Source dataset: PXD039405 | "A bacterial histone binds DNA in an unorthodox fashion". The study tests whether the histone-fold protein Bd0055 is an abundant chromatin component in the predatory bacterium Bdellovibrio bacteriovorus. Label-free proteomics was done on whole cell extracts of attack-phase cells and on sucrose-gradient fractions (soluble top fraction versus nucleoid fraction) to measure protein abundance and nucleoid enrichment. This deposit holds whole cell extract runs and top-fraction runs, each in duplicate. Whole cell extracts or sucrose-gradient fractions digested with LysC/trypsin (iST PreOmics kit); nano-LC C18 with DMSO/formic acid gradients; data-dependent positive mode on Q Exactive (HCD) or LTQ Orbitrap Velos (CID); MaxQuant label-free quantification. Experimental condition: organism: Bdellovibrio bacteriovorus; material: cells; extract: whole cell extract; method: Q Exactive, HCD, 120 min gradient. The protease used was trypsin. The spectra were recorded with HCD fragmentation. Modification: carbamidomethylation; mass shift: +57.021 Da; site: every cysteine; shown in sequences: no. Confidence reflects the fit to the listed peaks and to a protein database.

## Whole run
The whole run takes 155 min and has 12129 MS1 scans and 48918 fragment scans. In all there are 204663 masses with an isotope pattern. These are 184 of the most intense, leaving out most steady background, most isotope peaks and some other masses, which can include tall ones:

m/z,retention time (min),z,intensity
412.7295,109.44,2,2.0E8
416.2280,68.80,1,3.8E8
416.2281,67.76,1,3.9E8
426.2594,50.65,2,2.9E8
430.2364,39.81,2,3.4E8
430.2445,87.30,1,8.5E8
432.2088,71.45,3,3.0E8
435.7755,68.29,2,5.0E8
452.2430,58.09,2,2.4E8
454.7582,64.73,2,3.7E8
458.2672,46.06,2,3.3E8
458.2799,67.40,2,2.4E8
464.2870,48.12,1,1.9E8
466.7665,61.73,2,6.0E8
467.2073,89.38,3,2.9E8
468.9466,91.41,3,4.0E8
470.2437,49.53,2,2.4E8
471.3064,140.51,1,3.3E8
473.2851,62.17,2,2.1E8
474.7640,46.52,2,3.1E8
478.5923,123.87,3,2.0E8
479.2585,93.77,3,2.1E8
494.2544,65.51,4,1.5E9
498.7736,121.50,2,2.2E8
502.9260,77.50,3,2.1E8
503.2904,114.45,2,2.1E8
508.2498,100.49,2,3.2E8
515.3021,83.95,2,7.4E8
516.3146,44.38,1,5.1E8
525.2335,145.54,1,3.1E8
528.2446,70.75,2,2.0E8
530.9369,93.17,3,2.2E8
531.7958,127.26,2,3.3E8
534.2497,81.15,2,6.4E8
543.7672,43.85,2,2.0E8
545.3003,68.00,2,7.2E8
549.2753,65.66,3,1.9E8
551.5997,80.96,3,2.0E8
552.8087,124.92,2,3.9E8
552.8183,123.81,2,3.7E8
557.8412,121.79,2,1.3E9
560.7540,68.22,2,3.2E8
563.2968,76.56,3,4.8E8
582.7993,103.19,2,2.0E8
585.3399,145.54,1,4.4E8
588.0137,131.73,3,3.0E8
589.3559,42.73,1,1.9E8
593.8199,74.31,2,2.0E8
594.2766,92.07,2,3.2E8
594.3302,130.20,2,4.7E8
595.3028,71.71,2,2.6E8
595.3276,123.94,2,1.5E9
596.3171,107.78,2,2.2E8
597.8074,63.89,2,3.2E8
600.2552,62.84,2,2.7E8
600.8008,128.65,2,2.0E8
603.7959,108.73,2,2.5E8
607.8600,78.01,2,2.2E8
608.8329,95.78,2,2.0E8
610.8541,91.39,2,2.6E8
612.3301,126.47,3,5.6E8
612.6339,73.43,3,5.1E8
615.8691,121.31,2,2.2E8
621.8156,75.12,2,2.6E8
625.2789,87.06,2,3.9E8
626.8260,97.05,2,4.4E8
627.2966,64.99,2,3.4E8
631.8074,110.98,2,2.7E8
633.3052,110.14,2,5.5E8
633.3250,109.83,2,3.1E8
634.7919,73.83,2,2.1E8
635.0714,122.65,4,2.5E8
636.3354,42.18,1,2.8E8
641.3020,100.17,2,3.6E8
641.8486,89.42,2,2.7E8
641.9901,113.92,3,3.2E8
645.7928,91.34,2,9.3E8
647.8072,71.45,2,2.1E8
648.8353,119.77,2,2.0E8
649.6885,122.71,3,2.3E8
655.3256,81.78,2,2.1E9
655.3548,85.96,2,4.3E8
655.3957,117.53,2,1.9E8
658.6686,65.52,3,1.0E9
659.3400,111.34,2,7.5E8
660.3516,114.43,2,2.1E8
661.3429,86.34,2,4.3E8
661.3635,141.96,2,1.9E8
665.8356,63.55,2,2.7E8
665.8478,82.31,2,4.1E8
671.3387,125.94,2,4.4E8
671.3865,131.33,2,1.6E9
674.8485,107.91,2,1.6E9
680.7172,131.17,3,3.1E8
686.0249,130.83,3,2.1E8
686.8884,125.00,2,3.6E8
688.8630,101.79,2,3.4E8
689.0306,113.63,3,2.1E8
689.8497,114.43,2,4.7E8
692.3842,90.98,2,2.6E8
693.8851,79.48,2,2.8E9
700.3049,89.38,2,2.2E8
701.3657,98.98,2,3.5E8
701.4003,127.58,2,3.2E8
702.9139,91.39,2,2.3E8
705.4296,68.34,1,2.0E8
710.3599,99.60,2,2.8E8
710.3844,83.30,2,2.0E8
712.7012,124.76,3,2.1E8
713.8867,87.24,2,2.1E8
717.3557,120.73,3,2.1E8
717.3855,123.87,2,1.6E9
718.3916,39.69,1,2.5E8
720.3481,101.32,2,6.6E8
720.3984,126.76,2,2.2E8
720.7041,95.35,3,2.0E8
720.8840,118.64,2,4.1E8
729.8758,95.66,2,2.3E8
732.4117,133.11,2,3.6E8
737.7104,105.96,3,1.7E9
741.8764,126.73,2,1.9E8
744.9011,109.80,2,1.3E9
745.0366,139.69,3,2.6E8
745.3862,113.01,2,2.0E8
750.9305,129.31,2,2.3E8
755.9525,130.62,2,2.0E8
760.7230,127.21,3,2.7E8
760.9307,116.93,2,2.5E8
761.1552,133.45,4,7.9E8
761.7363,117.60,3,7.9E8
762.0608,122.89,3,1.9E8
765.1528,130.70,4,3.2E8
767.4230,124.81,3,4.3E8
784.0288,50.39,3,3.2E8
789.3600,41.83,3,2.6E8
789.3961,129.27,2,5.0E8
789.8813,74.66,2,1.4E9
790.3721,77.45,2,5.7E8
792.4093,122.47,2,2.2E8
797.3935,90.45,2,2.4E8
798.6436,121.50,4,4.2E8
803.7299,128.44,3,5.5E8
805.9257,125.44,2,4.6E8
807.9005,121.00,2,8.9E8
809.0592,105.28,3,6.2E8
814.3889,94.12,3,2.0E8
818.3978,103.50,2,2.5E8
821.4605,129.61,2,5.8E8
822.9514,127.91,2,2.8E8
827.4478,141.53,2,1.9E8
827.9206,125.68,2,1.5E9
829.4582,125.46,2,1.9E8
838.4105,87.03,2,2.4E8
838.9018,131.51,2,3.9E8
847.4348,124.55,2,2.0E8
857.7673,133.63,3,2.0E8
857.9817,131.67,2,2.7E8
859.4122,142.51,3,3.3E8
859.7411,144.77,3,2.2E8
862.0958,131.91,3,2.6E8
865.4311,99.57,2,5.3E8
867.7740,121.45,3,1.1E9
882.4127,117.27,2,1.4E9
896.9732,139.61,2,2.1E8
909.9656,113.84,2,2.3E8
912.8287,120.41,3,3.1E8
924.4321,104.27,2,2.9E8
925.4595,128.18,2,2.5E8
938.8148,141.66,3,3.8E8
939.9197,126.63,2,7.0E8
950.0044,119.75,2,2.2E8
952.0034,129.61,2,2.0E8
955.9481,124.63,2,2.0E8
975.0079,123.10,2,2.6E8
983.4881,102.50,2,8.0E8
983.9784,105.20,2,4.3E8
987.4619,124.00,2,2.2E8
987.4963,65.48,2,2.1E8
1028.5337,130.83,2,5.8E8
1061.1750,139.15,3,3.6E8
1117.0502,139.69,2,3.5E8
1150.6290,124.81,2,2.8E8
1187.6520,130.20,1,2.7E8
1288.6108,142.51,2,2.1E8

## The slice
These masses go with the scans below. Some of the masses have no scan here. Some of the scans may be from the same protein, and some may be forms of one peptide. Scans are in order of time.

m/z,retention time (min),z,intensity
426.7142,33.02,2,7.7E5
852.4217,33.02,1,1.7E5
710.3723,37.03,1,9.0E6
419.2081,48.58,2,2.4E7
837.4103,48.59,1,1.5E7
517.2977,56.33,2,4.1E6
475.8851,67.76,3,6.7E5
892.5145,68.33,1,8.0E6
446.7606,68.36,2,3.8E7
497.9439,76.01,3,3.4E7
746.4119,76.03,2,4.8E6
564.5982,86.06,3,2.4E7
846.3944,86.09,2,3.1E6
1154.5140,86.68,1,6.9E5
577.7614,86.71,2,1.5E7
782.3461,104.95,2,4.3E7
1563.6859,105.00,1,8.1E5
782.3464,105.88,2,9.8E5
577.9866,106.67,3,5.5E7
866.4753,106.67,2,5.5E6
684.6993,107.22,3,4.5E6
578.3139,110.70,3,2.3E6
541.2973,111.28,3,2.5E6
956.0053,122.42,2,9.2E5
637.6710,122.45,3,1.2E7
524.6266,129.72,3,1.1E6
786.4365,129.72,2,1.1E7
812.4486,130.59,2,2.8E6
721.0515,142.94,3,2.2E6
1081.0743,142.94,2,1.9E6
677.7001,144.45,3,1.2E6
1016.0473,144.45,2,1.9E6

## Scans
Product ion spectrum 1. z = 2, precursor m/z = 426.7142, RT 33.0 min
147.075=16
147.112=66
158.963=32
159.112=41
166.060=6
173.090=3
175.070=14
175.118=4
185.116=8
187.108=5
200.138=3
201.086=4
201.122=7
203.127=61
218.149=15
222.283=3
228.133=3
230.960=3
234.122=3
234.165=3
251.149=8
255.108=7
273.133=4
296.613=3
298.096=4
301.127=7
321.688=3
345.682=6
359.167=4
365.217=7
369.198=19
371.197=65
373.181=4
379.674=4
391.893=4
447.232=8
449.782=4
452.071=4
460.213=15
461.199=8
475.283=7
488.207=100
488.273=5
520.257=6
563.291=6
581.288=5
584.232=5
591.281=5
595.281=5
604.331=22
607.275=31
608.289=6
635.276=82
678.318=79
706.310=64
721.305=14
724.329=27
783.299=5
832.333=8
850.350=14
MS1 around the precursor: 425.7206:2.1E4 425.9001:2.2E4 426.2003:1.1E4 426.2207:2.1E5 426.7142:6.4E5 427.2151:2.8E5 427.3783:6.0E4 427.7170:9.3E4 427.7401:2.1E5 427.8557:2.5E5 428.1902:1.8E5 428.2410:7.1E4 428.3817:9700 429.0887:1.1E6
Rank 1: DRSEFAK
Match confidence: near certain, 99%
Runners-up: -
Labelled peaks: 147.112 y1 | 218.149 y2 | 365.217 y3 | 581.288 y5 | 369.198 y6^2+ | 359.167 b3 | 488.207 b4 | 635.276 b5 | 706.310 b6 | 200.138 y2-H2O | 201.122 y2-NH3 | 255.108 b2-NH3 | 460.213 a4 | 678.318 a6 | 373.181 internal RSE

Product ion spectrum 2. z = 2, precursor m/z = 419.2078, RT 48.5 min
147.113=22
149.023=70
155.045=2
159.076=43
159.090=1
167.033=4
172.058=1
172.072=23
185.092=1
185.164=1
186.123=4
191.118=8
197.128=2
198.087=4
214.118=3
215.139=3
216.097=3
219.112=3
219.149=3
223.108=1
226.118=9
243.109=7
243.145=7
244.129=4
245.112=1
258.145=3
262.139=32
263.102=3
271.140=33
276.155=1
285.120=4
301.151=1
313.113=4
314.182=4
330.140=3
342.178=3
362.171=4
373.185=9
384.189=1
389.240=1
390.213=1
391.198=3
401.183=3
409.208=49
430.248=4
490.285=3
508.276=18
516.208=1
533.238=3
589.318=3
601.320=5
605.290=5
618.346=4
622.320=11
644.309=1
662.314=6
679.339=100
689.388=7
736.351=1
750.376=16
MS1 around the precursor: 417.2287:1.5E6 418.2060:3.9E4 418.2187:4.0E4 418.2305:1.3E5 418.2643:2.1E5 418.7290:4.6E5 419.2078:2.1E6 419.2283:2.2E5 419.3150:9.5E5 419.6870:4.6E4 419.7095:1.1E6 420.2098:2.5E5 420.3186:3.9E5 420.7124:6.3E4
Rank 1: SAGNVFDK
Match confidence: near certain, 99%
Runners-up: -
Labelled peaks: 147.113 y1 | 262.139 y2 | 409.208 y3 | 508.276 y4 | 622.320 y5 | 679.339 y6 | 750.376 y7 | 159.076 b2 | 216.097 b3 | 330.140 b4 | 244.129 y2-H2O | 245.112 y2-NH3 | 391.198 y3-H2O | 605.290 y5-NH3 | 662.314 y6-NH3 | 198.087 b3-H2O | 313.113 b4-NH3 | 172.072 internal GN | 186.123 internal NV-CO | 214.118 internal NV | 243.109 internal AGN | 263.102 internal FD | 271.140 internal GNV | 342.178 internal AGNV | 362.171 internal VFD

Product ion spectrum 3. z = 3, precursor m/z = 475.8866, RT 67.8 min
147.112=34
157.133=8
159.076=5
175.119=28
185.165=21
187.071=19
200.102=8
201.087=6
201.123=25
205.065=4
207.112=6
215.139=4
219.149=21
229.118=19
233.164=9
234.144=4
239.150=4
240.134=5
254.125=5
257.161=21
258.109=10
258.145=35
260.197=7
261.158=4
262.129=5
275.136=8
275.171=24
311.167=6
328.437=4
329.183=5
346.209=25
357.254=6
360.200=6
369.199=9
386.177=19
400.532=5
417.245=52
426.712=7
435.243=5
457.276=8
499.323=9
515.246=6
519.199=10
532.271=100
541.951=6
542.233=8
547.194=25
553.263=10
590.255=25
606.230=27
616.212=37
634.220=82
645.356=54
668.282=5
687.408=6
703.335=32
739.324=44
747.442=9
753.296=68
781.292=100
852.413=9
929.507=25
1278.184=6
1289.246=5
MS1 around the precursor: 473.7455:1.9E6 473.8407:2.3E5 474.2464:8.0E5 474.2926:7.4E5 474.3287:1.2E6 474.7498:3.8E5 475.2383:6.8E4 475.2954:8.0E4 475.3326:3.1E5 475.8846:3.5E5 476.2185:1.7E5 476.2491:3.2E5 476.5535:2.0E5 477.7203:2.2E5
Rank 1: N(+0.98)RDCSFLDAAQK
Match confidence: very likely, 95%
Runners-up: -
Labelled peaks: 147.112 y1 | 275.171 y2 | 346.209 y3 | 417.245 y4 | 532.271 y5 | 645.356 y6 | 547.194 b4 | 634.220 b5 | 781.292 b6 | 257.161 y2-H2O | 258.145 y2-NH3 | 329.183 y3-NH3 | 515.246 y5-NH3 | 254.125 b2-H2O | 616.212 b5-H2O | 519.199 a4 | 606.230 a5 | 753.296 a6 | 159.076 internal DA-CO | 187.071 internal DA | 200.102 internal AQ | 201.123 internal LD-CO | 229.118 internal LD | 233.164 internal FL-CO | 258.109 internal DAA | 261.158 internal FL

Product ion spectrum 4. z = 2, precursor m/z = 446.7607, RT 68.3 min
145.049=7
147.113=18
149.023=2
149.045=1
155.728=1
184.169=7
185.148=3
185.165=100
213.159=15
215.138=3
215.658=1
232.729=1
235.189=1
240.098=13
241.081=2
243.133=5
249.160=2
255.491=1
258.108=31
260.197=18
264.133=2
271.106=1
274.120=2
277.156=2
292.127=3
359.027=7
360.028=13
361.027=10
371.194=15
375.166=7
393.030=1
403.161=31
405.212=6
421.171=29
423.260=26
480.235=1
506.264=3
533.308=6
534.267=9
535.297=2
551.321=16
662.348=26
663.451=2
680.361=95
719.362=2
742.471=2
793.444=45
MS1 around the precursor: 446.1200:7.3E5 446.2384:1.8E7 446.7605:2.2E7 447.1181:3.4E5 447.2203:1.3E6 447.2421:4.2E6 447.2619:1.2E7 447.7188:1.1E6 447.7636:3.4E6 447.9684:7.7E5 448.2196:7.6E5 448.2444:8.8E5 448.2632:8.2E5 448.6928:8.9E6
Rank 1: VIEQYLK
Match confidence: near certain, 99%
Runners-up: -
Labelled peaks: 147.113 y1 | 260.197 y2 | 423.260 y3 | 551.321 y4 | 680.361 y5 | 793.444 y6 | 213.159 b2 | 533.308 y4-H2O | 662.348 y5-H2O | 185.165 a2 | 215.138 internal IE-CO | 240.098 internal EQ-H2O | 243.133 internal IE | 249.160 internal YL-CO | 258.108 internal EQ | 264.133 internal QY-CO | 277.156 internal YL | 292.127 internal QY | 371.194 internal IEQ | 403.161 internal EQY-H2O | 405.212 internal QYL | 421.171 internal EQY

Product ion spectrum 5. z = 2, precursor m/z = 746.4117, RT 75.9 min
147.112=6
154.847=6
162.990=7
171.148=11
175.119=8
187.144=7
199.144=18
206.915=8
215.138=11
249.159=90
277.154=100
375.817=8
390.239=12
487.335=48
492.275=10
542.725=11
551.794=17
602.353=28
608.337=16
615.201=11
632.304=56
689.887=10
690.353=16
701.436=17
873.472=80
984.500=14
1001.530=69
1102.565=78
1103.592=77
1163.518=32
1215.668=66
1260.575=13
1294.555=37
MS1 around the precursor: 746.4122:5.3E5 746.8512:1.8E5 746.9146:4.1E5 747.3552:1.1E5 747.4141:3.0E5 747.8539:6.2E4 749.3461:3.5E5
Rank 1: IYLTQGDVDAIRK
Match confidence: near certain, 99%
Runners-up: -
Labelled peaks: 147.112 y1 | 487.335 y4 | 602.353 y5 | 701.436 y6 | 873.472 y8 | 1001.530 y9 | 1102.565 y10 | 551.794 y10^2+ | 1215.668 y11 | 608.337 y11^2+ | 277.154 b2 | 390.239 b3 | 984.500 y9-NH3 | 492.275 y9-H2O^2+ | 249.159 a2 | 187.144 internal LT-CO | 215.138 internal LT

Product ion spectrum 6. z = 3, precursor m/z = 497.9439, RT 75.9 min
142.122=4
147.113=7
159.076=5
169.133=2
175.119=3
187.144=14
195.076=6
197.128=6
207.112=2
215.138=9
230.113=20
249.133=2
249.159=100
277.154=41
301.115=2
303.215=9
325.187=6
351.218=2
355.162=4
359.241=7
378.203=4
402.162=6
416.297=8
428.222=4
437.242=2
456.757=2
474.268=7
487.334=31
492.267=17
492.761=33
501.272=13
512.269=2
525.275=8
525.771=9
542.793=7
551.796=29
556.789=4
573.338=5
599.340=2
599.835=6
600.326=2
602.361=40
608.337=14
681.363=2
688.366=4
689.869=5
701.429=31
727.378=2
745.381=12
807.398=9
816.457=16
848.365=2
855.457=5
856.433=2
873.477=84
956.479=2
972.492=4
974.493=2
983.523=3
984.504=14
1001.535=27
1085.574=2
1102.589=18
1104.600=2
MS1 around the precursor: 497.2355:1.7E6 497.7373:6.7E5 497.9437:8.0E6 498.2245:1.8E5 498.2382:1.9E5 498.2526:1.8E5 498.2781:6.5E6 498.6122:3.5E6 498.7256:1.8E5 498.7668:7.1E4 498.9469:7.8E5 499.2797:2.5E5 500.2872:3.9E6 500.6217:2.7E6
Same neutral mass as scan 5, in a different charge state and at about the same time. Recurring here: scan 5's y4, y5, y6, y8, y9, y10, y10^2+ and y11^2+.
Rank 1: IYLTQGDVDAIRK
Match confidence: near certain, 99%
Runners-up: -
Labelled peaks: 147.113 y1 | 303.215 y2 | 416.297 y3 | 487.334 y4 | 602.361 y5 | 701.429 y6 | 351.218 y6^2+ | 816.457 y7 | 873.477 y8 | 437.242 y8^2+ | 1001.535 y9 | 501.272 y9^2+ | 1102.589 y10 | 551.796 y10^2+ | 608.337 y11^2+ | 689.869 y12^2+ | 277.154 b2 | 983.523 y9-H2O | 984.504 y9-NH3 | 492.761 y9-NH3^2+ | 542.793 y10-H2O^2+ | 249.159 a2 | 492.267 parent-NH3^3+ | 187.144 internal LT-CO | 197.128 internal LT-H2O | 215.138 internal LT | 230.113 internal TQ | 301.115 internal QGD | 378.203 internal YLT | 402.162 internal TQGD

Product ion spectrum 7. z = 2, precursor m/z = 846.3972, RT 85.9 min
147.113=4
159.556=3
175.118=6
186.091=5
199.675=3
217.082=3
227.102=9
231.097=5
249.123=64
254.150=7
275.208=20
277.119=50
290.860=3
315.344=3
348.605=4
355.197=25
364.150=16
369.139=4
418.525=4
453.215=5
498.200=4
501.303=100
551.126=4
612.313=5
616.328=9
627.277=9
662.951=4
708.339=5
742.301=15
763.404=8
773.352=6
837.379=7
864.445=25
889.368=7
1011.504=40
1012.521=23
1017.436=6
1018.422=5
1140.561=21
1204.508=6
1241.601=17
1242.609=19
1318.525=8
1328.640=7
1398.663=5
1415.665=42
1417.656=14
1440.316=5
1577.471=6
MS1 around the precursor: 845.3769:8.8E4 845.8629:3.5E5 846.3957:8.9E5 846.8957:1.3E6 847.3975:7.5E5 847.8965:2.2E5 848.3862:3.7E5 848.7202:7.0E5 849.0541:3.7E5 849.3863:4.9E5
Rank 1: FESSTEFTFDPEKK
Match confidence: near certain, 99%
Runners-up: -
Labelled peaks: 147.113 y1 | 275.208 y2 | 501.303 y4 | 616.328 y5 | 763.404 y6 | 864.445 y7 | 1011.504 y8 | 1140.561 y9 | 1241.601 y10 | 1328.640 y11 | 1415.665 y12 | 708.339 y12^2+ | 277.119 b2 | 364.150 b3 | 773.352 b13^2+ | 1398.663 y12-NH3 | 249.123 a2 | 837.379 parent-H2O^2+ | 217.082 internal ES | 227.102 internal PE | 231.097 internal TE | 355.197 internal PEK | 1242.609 y10 iso1

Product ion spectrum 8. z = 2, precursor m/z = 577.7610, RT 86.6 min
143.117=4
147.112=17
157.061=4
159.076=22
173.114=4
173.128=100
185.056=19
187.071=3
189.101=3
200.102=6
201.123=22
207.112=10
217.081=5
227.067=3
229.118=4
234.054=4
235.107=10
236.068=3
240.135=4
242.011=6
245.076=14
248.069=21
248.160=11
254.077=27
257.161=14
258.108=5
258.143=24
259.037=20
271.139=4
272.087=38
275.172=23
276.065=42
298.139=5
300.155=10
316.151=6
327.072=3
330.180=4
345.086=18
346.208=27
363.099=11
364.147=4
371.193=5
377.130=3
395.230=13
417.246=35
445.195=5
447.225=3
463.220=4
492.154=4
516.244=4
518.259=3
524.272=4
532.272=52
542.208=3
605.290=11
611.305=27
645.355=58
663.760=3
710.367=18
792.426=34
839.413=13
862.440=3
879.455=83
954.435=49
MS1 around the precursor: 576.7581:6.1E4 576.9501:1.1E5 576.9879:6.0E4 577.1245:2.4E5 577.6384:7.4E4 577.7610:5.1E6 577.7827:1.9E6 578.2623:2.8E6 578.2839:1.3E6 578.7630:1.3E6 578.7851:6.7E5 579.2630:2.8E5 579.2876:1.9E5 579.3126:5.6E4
Compared with scan 3, this peptide measures about 271.13 Da lighter. Shared peaks include scan 3's y1, y2, y3, y4, y5 and y6. Moved by the same mass: scan 3's b4 to 276.065 (b2 here), b5 to 363.099 (b3 here).
Rank 1: DCSFLDAAQK
Match confidence: near certain, 99%
Runners-up: -
Labelled peaks: 147.112 y1 | 275.172 y2 | 346.208 y3 | 417.246 y4 | 532.272 y5 | 645.355 y6 | 792.426 y7 | 879.455 y8 | 276.065 b2 | 363.099 b3 | 257.161 y2-H2O | 258.143 y2-NH3 | 862.440 y8-NH3 | 345.086 b3-H2O | 492.154 b4-H2O | 248.069 a2 | 159.076 internal DA-CO | 187.071 internal DA | 200.102 internal AQ | 201.123 internal LD-CO | 207.112 internal SF-CO | 229.118 internal LD | 235.107 internal SF | 258.108 internal DAA | 271.139 internal AAQ | 300.155 internal LDA | 371.193 internal LDAA | 447.225 internal FLDA | 463.220 internal SFLD

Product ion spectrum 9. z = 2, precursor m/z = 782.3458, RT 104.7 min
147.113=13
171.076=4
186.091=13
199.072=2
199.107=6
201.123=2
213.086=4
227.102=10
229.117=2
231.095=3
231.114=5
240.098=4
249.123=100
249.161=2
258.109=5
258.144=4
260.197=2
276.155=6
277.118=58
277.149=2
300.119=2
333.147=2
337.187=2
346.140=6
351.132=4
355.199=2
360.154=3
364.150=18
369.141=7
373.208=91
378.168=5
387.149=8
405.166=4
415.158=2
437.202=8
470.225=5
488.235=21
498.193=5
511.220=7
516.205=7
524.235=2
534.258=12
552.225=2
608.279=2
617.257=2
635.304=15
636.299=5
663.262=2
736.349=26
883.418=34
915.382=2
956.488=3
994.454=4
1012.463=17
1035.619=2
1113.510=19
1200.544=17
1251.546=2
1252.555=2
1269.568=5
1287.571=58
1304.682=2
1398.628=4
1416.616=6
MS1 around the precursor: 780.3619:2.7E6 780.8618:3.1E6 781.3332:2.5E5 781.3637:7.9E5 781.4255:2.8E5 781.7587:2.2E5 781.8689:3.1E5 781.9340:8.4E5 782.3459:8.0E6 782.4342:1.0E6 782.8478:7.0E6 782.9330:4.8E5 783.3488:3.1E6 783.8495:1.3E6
Against scan 7, the neutral mass is about 128.10 Da lighter. Shared peaks include that scan's b2, b3 and y1. Moved by the same mass: scan 7's y4 to 373.208 (y3 here), y5 to 488.235 (y4 here), y6 to 635.304 (y5 here), y7 to 736.349 (y6 here), y8 to 883.418 (y7 here).
Rank 1: FESSTEFTFDPEK
Match confidence: near certain, 99%
Runners-up: -
Labelled peaks: 147.113 y1 | 276.155 y2 | 373.208 y3 | 488.235 y4 | 635.304 y5 | 736.349 y6 | 883.418 y7 | 1012.463 y8 | 1113.510 y9 | 1200.544 y10 | 1287.571 y11 | 1416.616 y12 | 277.118 b2 | 364.150 b3 | 552.225 b5 | 258.144 y2-H2O | 355.199 y3-H2O | 470.225 y4-H2O | 994.454 y8-H2O | 1269.568 y11-H2O | 346.140 b3-H2O | 663.262 b6-H2O | 249.123 a2 | 524.235 a5 | 199.107 internal PE-CO | 213.086 internal DP | 227.102 internal PE | 360.154 internal FDP | 378.168 internal TEF | 511.220 internal FTFD

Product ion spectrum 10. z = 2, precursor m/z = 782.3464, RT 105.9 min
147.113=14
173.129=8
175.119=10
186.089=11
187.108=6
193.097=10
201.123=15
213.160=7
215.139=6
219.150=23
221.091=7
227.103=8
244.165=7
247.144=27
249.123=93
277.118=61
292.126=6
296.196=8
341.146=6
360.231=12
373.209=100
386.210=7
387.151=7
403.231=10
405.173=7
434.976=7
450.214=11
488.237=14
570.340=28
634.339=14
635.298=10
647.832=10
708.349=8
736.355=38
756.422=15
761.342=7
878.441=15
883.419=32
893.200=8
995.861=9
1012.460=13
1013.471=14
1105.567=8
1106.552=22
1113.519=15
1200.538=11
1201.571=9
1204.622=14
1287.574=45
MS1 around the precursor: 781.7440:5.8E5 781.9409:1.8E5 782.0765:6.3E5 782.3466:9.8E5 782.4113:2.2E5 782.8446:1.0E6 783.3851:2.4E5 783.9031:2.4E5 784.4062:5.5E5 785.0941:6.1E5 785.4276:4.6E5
Same precursor as scan 9. Recurring here: that scan's y4, y5, y6, y7, y8, y9, y10 and y11.
Rank 1: FESSTEFTFDPEK
Match confidence: near certain, 99%
Runners-up: -
Labelled peaks: 147.113 y1 | 373.209 y3 | 488.237 y4 | 635.298 y5 | 736.355 y6 | 883.419 y7 | 1012.460 y8 | 1113.519 y9 | 1200.538 y10 | 1287.574 y11 | 277.118 b2 | 249.123 a2 | 227.103 internal PE | 1013.471 y8 iso1

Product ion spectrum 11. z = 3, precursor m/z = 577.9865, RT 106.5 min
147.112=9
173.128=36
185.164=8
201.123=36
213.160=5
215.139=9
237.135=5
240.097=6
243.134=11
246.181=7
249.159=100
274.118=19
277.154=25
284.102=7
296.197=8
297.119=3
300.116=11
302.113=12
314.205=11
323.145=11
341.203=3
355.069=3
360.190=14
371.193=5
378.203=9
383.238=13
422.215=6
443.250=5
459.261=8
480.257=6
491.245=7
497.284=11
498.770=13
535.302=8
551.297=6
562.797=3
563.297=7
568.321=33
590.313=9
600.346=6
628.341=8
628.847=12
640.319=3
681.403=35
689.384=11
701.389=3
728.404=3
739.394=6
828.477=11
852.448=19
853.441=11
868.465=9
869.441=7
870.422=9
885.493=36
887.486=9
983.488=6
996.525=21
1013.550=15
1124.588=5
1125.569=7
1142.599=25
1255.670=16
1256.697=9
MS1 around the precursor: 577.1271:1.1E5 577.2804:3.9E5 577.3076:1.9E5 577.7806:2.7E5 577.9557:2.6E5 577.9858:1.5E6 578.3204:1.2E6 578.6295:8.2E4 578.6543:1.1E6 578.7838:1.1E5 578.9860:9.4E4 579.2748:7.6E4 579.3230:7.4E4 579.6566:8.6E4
Rank 1: YLTVIEQGFLANHVK
Match confidence: near certain, 99%
Runners-up: -
Labelled peaks: 147.112 y1 | 246.181 y2 | 383.238 y3 | 497.284 y4 | 568.321 y5 | 681.403 y6 | 341.203 y6^2+ | 828.477 y7 | 885.493 y8 | 443.250 y8^2+ | 1013.550 y9 | 1142.599 y10 | 1255.670 y11 | 628.341 y11^2+ | 728.404 y13^2+ | 277.154 b2 | 378.203 b3 | 480.257 y4-NH3 | 551.297 y5-NH3 | 868.465 y8-NH3 | 996.525 y9-NH3 | 498.770 y9-NH3^2+ | 1124.588 y10-H2O | 1125.569 y10-NH3 | 562.797 y10-H2O^2+ | 563.297 y10-NH3^2+ | 360.190 b3-H2O | 459.261 b4-H2O | 701.389 b6-H2O | 249.159 a2 | 173.128 internal TV-CO | 185.164 internal VI-CO | 201.123 internal TV | 213.160 internal VI | 215.139 internal LT | 237.135 internal HV | 243.134 internal IE | 296.197 internal LTV-H2O | 314.205 internal LTV | 323.145 internal ANH | 371.193 internal IEQ | 422.215 internal ANHV | 628.847 y11^2+ iso1

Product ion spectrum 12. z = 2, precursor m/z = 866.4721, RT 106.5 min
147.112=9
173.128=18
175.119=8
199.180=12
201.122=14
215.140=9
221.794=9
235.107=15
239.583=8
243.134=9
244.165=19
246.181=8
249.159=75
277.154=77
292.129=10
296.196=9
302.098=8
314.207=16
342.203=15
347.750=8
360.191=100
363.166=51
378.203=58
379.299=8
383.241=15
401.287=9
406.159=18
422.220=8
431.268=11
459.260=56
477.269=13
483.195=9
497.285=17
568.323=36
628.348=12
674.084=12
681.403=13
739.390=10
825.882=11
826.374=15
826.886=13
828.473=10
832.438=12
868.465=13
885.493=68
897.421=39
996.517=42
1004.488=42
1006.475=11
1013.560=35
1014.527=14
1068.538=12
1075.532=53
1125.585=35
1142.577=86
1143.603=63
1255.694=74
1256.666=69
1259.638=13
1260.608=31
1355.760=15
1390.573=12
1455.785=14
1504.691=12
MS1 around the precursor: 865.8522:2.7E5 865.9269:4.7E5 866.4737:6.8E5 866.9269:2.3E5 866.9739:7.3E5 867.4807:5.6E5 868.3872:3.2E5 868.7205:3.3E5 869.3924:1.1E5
Same neutral mass as scan 11, at another charge and at about the same time. Shared peaks include scan 11's y5, y6, y7, y8, y9, y10, y11 and y11^2+.
Rank 1: YLTVIEQGFLANHVK
Match confidence: near certain, 99%
Runners-up: -
Labelled peaks: 147.112 y1 | 246.181 y2 | 383.241 y3 | 497.285 y4 | 568.323 y5 | 681.403 y6 | 828.473 y7 | 885.493 y8 | 1013.560 y9 | 1142.577 y10 | 1255.694 y11 | 628.348 y11^2+ | 1455.785 y13 | 277.154 b2 | 378.203 b3 | 477.269 b4 | 868.465 y8-NH3 | 996.517 y9-NH3 | 1125.585 y10-NH3 | 360.191 b3-H2O | 459.260 b4-H2O | 249.159 a2 | 173.128 internal TV-CO | 201.122 internal TV | 215.140 internal LT | 243.134 internal IE | 296.196 internal LTV-H2O | 314.207 internal LTV | 342.203 internal VIE

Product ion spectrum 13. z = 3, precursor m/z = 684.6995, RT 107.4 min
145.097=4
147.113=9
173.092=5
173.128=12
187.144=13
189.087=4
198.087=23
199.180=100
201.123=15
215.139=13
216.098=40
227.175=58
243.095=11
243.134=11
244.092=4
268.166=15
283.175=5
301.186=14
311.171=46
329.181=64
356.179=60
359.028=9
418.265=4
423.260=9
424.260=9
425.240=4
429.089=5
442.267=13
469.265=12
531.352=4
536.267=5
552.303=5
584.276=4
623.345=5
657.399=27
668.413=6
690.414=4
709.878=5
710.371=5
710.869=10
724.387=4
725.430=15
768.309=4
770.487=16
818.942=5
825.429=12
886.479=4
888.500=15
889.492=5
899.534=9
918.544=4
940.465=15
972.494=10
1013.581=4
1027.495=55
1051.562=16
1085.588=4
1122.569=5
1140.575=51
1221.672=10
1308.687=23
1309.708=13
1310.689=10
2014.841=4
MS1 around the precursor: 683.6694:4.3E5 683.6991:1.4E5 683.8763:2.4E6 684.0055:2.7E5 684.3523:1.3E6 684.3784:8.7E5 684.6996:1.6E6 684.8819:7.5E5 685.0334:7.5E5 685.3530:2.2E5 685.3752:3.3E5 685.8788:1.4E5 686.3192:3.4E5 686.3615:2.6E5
Rank 1: ATIESIQSGLYYGHLGTIK with an M+1 precursor
Match confidence: near certain, 99%
Runners-up: -
Labelled peaks: 147.113 y1 | 418.265 y4 | 531.352 y5 | 668.413 y6 | 725.430 y7 | 888.500 y8 | 1051.562 y9 | 1221.672 y11 | 1308.687 y12 | 818.942 y15^2+ | 173.092 b2 | 201.123 y4-NH3^2+ | 709.878 y13-H2O^2+ | 710.371 y13-NH3^2+ | 268.166 b3-H2O | 145.097 a2 | 710.869 y13-NH3^2+ iso1

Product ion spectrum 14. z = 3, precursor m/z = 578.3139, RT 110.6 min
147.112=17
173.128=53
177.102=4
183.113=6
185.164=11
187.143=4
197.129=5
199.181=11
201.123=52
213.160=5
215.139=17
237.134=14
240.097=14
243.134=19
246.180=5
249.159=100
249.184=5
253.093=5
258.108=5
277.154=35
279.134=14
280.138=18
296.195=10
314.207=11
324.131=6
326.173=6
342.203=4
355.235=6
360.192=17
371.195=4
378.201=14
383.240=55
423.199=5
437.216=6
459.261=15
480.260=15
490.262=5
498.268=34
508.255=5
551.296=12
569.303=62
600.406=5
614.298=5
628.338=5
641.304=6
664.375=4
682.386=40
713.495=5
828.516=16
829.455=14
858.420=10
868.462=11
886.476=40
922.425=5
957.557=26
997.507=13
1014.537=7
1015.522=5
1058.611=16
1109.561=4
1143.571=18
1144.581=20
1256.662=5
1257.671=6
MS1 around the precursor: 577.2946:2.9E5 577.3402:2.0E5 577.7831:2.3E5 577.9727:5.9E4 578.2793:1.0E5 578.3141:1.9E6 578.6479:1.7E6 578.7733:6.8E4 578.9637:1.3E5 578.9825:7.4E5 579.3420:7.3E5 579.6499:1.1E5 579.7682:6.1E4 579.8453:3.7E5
Against scan 11, this peptide measures about 0.98 Da heavier. Recurring here: that scan's b2, b3, y1, y2 and y3. Shifted by that mass: scan 11's y4 to 498.268, y5 to 569.303, y6 to 682.386, y7 to 829.455, y8 to 886.476.
Rank 1: YLTVIEQGFLAN(+0.98)HVK
Match confidence: near certain, 99%
Runners-up: -
Labelled peaks: 147.112 y1 | 246.180 y2 | 383.240 y3 | 498.268 y4 | 569.303 y5 | 682.386 y6 | 829.455 y7 | 886.476 y8 | 1014.537 y9 | 1143.571 y10 | 1256.662 y11 | 277.154 b2 | 378.201 b3 | 997.507 y9-NH3 | 360.192 b3-H2O | 459.261 b4-H2O | 249.159 a2 | 173.128 internal TV-CO | 183.113 internal TV-H2O | 185.164 internal VI-CO | 187.143 internal LT-CO | 197.129 internal LT-H2O | 201.123 internal TV | 213.160 internal VI | 215.139 internal LT | 237.134 internal HV | 240.097 internal EQ-H2O | 243.134 internal IE | 253.093 internal N(+0.98)H | 258.108 internal EQ | 296.195 internal LTV-H2O | 314.207 internal LTV | 324.131 internal AN(+0.98)H | 342.203 internal VIE | 423.199 internal AN(+0.98)HV | 437.216 internal LAN(+0.98)H | 1144.581 y10 iso1 | 1257.671 y11 iso1

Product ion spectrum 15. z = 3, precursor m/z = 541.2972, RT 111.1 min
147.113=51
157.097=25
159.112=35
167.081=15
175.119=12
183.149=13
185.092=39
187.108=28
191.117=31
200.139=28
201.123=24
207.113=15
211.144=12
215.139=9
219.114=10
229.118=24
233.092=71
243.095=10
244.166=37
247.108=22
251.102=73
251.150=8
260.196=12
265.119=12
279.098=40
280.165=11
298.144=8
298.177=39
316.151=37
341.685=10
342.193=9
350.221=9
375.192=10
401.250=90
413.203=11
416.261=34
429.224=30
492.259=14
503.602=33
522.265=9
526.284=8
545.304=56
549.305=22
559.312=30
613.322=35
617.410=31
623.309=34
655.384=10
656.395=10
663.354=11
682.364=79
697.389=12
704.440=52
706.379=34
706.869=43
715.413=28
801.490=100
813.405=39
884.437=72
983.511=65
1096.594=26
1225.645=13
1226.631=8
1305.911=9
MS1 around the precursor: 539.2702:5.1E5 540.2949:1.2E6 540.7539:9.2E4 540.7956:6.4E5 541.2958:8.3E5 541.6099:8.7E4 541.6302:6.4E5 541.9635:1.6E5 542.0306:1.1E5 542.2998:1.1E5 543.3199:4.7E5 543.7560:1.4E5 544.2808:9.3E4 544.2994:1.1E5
Rank 1: LPSVEIVAMHEALGR
Match confidence: near certain, 99%
Runners-up: -
Labelled peaks: 175.119 y1 | 416.261 y4 | 545.304 y5 | 682.364 y6 | 341.685 y6^2+ | 813.405 y7 | 884.437 y8 | 983.511 y9 | 492.259 y9^2+ | 1096.594 y10 | 1225.645 y11 | 613.322 y11^2+ | 706.379 y13^2+ | 503.602 y14^3+ | 211.144 b2 | 298.177 b3 | 526.284 b5 | 280.165 b3-H2O | 183.149 a2 | 316.151 internal SVE | 413.203 internal PSVE

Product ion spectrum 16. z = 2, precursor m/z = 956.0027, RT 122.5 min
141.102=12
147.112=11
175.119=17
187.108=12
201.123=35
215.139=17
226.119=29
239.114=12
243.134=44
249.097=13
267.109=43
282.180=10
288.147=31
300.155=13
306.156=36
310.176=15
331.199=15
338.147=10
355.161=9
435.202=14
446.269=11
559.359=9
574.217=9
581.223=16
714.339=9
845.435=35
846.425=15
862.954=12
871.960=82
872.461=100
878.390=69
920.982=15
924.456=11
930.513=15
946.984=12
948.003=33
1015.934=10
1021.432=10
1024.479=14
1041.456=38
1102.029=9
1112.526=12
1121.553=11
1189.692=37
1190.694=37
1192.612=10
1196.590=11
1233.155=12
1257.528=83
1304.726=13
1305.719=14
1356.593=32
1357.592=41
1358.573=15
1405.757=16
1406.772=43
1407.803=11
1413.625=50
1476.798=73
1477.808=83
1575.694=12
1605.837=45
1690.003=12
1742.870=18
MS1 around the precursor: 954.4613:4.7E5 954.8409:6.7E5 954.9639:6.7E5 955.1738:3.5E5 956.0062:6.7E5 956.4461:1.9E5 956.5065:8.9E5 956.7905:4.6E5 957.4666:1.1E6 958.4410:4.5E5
Rank 1: APHEATDFEIQLLGITR
Match confidence: near certain, 99%
Runners-up: -
Labelled peaks: 175.119 y1 | 446.269 y4 | 559.359 y5 | 1189.692 y10 | 1304.726 y11 | 1405.757 y12 | 1476.798 y13 | 1605.837 y14 | 871.960 y15^2+ | 306.156 b3 | 435.202 b4 | 862.954 y15-H2O^2+ | 288.147 b3-H2O | 141.102 a2 | 946.984 parent-H2O^2+ | 338.147 internal HEA | 872.461 y15^2+ iso1 | 1190.694 y10 iso1 | 1305.719 y11 iso1 | 1477.808 y13 iso1

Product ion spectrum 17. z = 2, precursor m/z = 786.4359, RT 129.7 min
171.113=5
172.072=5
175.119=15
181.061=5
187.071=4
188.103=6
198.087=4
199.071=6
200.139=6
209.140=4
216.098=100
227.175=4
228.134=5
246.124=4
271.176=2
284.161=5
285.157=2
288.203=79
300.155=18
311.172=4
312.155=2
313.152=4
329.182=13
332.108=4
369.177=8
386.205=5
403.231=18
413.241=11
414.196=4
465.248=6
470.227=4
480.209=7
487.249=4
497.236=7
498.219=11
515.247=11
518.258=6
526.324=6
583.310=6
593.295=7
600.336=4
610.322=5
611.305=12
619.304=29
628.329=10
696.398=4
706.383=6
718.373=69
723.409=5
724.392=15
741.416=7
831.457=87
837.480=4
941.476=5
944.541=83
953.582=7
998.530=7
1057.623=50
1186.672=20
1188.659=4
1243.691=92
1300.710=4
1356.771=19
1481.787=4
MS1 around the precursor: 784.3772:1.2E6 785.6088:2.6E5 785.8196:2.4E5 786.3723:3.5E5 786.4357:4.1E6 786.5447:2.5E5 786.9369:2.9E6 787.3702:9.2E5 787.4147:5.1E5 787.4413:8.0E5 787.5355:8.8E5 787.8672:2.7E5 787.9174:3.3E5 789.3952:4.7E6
Rank 1: TNIGELLIVTDDIR
Match confidence: near certain, 98%
Runners-up: -
Labelled peaks: 175.119 y1 | 288.203 y2 | 403.231 y3 | 518.258 y4 | 619.304 y5 | 718.373 y6 | 831.457 y7 | 944.541 y8 | 1057.623 y9 | 1186.672 y10 | 1243.691 y11 | 1356.771 y12 | 216.098 b2 | 329.182 b3 | 386.205 b4 | 515.247 b5 | 628.329 b6 | 741.416 b7 | 271.176 y2-NH3 | 198.087 b2-H2O | 199.071 b2-NH3 | 311.172 b3-H2O | 312.155 b3-NH3 | 369.177 b4-NH3 | 497.236 b5-H2O | 498.219 b5-NH3 | 610.322 b6-H2O | 611.305 b6-NH3 | 723.409 b7-H2O | 724.392 b7-NH3 | 837.480 b8-NH3 | 188.103 a2 | 487.249 a5 | 600.336 a6 | 171.113 internal IG | 187.071 internal GE | 200.139 internal NI-CO | 227.175 internal LL | 228.134 internal NI | 285.157 internal NIG | 300.155 internal IGE | 332.108 internal TDD | 413.241 internal IGEL | 414.196 internal NIGE

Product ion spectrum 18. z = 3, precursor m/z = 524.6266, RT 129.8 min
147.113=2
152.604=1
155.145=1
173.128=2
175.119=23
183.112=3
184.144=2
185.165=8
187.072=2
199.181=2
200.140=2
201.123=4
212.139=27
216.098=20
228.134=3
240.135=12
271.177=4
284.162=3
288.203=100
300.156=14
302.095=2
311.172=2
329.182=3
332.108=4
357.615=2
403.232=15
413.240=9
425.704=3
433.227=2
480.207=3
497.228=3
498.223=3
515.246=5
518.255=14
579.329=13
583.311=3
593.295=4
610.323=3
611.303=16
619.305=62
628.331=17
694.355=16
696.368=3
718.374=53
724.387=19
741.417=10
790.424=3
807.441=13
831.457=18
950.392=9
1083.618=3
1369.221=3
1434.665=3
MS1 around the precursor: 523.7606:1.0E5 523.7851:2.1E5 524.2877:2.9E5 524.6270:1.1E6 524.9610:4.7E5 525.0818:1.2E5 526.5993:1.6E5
The same neutral mass as scan 17, at another charge and at about the same time. Shared peaks include that scan's b7, y1, y2, y3, y4, y5, y6 and y7.
Rank 1: TNIGELLIVTDDIR
Match confidence: near certain, 99%
Runners-up: -
Labelled peaks: 175.119 y1 | 288.203 y2 | 403.232 y3 | 518.255 y4 | 619.305 y5 | 718.374 y6 | 831.457 y7 | 216.098 b2 | 329.182 b3 | 515.246 b5 | 628.331 b6 | 741.417 b7 | 271.177 y2-NH3 | 311.172 b3-H2O | 498.223 b5-NH3 | 610.323 b6-H2O | 611.303 b6-NH3 | 724.387 b7-NH3 | 173.128 internal VT-CO | 183.112 internal VT-H2O | 187.072 internal GE | 200.140 internal NI-CO | 201.123 internal VT | 228.134 internal NI | 300.156 internal IGE | 332.108 internal TDD | 413.240 internal IGEL

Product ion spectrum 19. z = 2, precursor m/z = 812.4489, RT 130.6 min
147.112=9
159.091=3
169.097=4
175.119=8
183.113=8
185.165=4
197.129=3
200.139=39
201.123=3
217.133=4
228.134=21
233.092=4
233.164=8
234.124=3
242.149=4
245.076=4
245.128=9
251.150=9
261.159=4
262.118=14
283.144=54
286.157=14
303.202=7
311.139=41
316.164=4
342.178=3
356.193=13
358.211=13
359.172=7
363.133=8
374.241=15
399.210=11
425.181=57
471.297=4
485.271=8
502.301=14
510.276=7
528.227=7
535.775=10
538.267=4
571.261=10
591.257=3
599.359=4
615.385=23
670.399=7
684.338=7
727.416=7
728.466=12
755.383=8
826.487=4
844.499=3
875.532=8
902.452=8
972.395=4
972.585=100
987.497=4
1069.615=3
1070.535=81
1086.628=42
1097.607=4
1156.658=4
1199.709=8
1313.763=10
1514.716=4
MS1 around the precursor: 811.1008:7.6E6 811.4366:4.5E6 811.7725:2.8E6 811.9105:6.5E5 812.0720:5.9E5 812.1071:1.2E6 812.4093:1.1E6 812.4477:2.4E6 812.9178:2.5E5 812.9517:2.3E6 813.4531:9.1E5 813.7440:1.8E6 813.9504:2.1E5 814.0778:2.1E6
Rank 1: YFNINPFILQAGVK
Match confidence: near certain, 99%
Runners-up: -
Labelled peaks: 147.112 y1 | 303.202 y3 | 374.241 y4 | 502.301 y5 | 615.385 y6 | 728.466 y7 | 875.532 y8 | 972.585 y9 | 1086.628 y10 | 1199.709 y11 | 1313.763 y12 | 311.139 b2 | 425.181 b3 | 538.267 b4 | 485.271 y5-NH3 | 283.144 a2 | 200.139 internal NI-CO | 217.133 internal PF-CO | 228.134 internal NI | 233.164 internal FI-CO | 234.124 internal FN-CO | 242.149 internal LQ | 245.128 internal PF | 261.159 internal FI | 262.118 internal FN | 342.178 internal NIN | 356.193 internal QAGV | 358.211 internal PFI | 359.172 internal NPF | 471.297 internal PFIL | 599.359 internal PFILQ

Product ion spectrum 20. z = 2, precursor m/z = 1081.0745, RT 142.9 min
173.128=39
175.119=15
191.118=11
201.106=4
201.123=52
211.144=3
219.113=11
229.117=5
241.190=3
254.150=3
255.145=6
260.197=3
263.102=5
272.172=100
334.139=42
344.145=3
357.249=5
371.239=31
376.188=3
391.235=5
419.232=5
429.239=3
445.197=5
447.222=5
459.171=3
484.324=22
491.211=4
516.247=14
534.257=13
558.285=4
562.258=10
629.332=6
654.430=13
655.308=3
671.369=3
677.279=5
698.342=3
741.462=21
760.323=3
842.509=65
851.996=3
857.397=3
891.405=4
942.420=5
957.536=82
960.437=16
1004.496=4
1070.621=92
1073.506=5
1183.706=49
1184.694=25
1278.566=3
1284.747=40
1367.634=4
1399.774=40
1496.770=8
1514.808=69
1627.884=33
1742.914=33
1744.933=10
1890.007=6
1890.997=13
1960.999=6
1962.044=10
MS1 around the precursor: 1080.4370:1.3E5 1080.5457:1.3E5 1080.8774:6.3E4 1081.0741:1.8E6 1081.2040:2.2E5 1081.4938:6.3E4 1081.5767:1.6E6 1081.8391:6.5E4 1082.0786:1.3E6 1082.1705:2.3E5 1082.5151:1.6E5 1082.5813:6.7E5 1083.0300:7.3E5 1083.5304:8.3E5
Rank 1: SIAFDLDDTLLDTSGLLVPR
Match confidence: near certain, 99%
Runners-up: -
Labelled peaks: 175.119 y1 | 272.172 y2 | 371.239 y3 | 484.324 y4 | 654.430 y6 | 741.462 y7 | 842.509 y8 | 957.536 y9 | 1070.621 y10 | 1183.706 y11 | 1284.747 y12 | 1399.774 y13 | 1514.808 y14 | 1627.884 y15 | 1742.914 y16 | 201.123 b2 | 419.232 b4 | 534.257 b5 | 255.145 y2-NH3 | 254.150 b3-H2O | 516.247 b5-H2O | 629.332 b6-H2O | 960.437 b9-H2O | 1073.506 b10-H2O | 173.128 a2 | 391.235 a4 | 191.118 internal AF-CO | 219.113 internal AF | 229.117 internal DL | 263.102 internal FD | 334.139 internal AFD | 344.145 internal DLD | 376.188 internal FDL | 447.222 internal IAFD | 459.171 internal DLDD | 491.211 internal FDLD

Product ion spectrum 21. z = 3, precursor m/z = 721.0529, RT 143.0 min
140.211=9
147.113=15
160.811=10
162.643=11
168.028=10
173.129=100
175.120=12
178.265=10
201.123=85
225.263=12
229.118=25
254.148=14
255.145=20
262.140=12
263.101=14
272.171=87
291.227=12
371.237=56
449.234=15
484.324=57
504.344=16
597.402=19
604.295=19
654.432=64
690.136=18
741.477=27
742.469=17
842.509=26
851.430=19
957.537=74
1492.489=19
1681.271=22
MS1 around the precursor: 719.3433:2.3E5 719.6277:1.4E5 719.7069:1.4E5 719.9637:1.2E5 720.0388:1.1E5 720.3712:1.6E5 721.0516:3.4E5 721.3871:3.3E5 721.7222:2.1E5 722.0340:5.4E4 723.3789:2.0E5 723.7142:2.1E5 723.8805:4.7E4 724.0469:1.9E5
Same neutral mass as scan 20, at another charge and at about the same time. Shared peaks include scan 20's y1, y2, y3, y4, y6, y7, y8 and y9.
Rank 1: SIAFDLDDTLLDTSGLLVPR
Match confidence: near certain, 99%
Runners-up: -
Labelled peaks: 175.120 y1 | 272.171 y2 | 371.237 y3 | 484.324 y4 | 597.402 y5 | 654.432 y6 | 741.477 y7 | 842.509 y8 | 957.537 y9 | 201.123 b2 | 255.145 y2-NH3 | 254.148 b3-H2O | 173.129 a2 | 229.118 internal DL | 263.101 internal FD

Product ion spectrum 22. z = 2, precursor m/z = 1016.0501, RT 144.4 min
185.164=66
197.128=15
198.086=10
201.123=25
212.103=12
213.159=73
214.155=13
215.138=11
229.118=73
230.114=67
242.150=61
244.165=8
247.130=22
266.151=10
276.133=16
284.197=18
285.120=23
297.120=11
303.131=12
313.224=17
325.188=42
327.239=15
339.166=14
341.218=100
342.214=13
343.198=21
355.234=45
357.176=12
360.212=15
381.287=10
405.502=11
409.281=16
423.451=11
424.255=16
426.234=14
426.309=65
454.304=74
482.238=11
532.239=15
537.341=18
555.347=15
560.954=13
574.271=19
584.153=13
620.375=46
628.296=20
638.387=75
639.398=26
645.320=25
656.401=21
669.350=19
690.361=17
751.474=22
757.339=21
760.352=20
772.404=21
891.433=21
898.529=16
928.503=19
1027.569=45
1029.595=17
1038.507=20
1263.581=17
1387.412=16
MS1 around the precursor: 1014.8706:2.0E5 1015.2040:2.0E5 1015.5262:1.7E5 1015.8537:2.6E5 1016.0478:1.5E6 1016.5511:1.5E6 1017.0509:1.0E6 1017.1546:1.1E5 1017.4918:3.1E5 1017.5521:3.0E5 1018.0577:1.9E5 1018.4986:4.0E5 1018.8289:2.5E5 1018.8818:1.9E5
Rank 1: VLAGITTIEELTSNTQLDI
Match confidence: near certain, 99%
Runners-up: -
Labelled peaks: 247.130 y2 | 360.212 y3 | 891.433 y8 | 213.159 b2 | 284.197 b3 | 341.218 b4 | 454.304 b5 | 555.347 b6 | 656.401 b7 | 898.529 b9 | 1027.569 b10 | 229.118 y2-H2O | 537.341 b6-H2O | 638.387 b7-H2O | 751.474 b8-H2O | 185.164 a2 | 313.224 a4 | 426.309 a5 | 197.128 internal IT-H2O | 212.103 internal TQ-H2O | 214.155 internal QL-CO | 215.138 internal IT | 230.114 internal TQ | 242.150 internal QL | 285.120 internal TSN-H2O | 303.131 internal TSN | 325.188 internal TQL-H2O | 343.198 internal TQL | 355.234 internal LAGI | 357.176 internal QLD

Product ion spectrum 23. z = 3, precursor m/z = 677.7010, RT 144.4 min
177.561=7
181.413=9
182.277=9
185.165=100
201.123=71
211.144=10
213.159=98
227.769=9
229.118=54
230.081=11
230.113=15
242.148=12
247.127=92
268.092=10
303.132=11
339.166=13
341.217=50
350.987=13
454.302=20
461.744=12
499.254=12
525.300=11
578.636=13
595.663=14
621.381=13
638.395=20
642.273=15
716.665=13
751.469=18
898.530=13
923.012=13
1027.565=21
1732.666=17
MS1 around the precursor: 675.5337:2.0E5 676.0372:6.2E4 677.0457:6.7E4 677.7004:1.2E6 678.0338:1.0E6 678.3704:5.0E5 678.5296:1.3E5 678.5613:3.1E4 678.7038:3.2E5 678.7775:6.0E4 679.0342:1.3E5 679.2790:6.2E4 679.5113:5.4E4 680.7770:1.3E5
Same neutral mass as scan 22, at another charge and at about the same time. Shared peaks include that scan's b2, b4, b5, b9, b10 and y2.
Rank 1: VLAGITTIEELTSNTQLDI
Match confidence: very likely, 90%
Runners-up: -
Labelled peaks: 247.127 y2 | 213.159 b2 | 341.217 b4 | 454.302 b5 | 898.530 b9 | 1027.565 b10 | 229.118 y2-H2O | 751.469 b8-H2O | 185.165 a2 | 230.113 internal TQ | 242.148 internal QL

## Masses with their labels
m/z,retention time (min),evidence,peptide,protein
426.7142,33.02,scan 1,DRSEFAK,prc
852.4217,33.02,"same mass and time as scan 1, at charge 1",DRSEFAK,prc
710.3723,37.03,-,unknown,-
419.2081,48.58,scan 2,SAGNVFDK,prc
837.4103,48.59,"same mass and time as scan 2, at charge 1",SAGNVFDK,prc
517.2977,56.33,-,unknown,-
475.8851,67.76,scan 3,N(+0.98)RDCSFLDAAQK,prc
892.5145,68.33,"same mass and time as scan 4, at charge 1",VIEQYLK,prc
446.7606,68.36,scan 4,VIEQYLK,prc
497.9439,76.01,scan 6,IYLTQGDVDAIRK,prc
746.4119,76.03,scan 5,IYLTQGDVDAIRK,prc
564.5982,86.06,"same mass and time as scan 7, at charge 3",FESSTEFTFDPEKK,prc
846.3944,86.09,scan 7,FESSTEFTFDPEKK,prc
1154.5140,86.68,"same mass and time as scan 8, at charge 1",DCSFLDAAQK,prc
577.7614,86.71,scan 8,DCSFLDAAQK,prc
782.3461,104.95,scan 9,FESSTEFTFDPEK,prc
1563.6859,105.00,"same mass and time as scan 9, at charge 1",FESSTEFTFDPEK,prc
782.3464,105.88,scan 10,FESSTEFTFDPEK,prc
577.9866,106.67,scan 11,YLTVIEQGFLANHVK,prc
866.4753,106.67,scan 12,YLTVIEQGFLANHVK,prc
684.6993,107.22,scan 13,ATIESIQSGLYYGHLGTIK with an M+1 precursor,coaX
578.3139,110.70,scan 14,YLTVIEQGFLAN(+0.98)HVK,prc
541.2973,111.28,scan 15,LPSVEIVAMHEALGR,coaX
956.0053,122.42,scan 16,APHEATDFEIQLLGITR,protein-secreting ATPase (Q6MMN0)
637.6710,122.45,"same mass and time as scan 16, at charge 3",APHEATDFEIQLLGITR,protein-secreting ATPase (Q6MMN0)
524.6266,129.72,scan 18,TNIGELLIVTDDIR,protein-secreting ATPase (Q6MMN0)
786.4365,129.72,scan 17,TNIGELLIVTDDIR,protein-secreting ATPase (Q6MMN0)
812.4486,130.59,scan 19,YFNINPFILQAGVK,coaX
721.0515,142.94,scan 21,SIAFDLDDTLLDTSGLLVPR,Predicted hydrolase of the HAD superfamily (Q6MHV7)
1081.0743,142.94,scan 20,SIAFDLDDTLLDTSGLLVPR,Predicted hydrolase of the HAD superfamily (Q6MHV7)
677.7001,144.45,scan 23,VLAGITTIEELTSNTQLDI,protein-secreting ATPase (Q6MMN0)
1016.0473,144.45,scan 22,VLAGITTIEELTSNTQLDI,protein-secreting ATPase (Q6MMN0)

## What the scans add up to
- Scans 1, 2, 3, 4, 5, 6, 7, 8, 9, 10, 11, 12 and 14: 9 peptides of Tail-specific protease (prc, Q6MP94). These scans cover residues 35-49, 61-67, 74-94, 97-108, 116-122 and 131-144 of its 673 residues.
- Scans 13, 15 and 19: 3 peptides of Type III pantothenate kinase (coaX, Q6MHI0). These scans cover residues 80-93 and 169-202 of its 256 residues.
- Scans 16, 17, 18, 22 and 23: 3 peptides of protein-secreting ATPase (Bd1596, Q6MMN0). These scans cover residues 459-475, 501-514 and 546-564 of its 564 residues.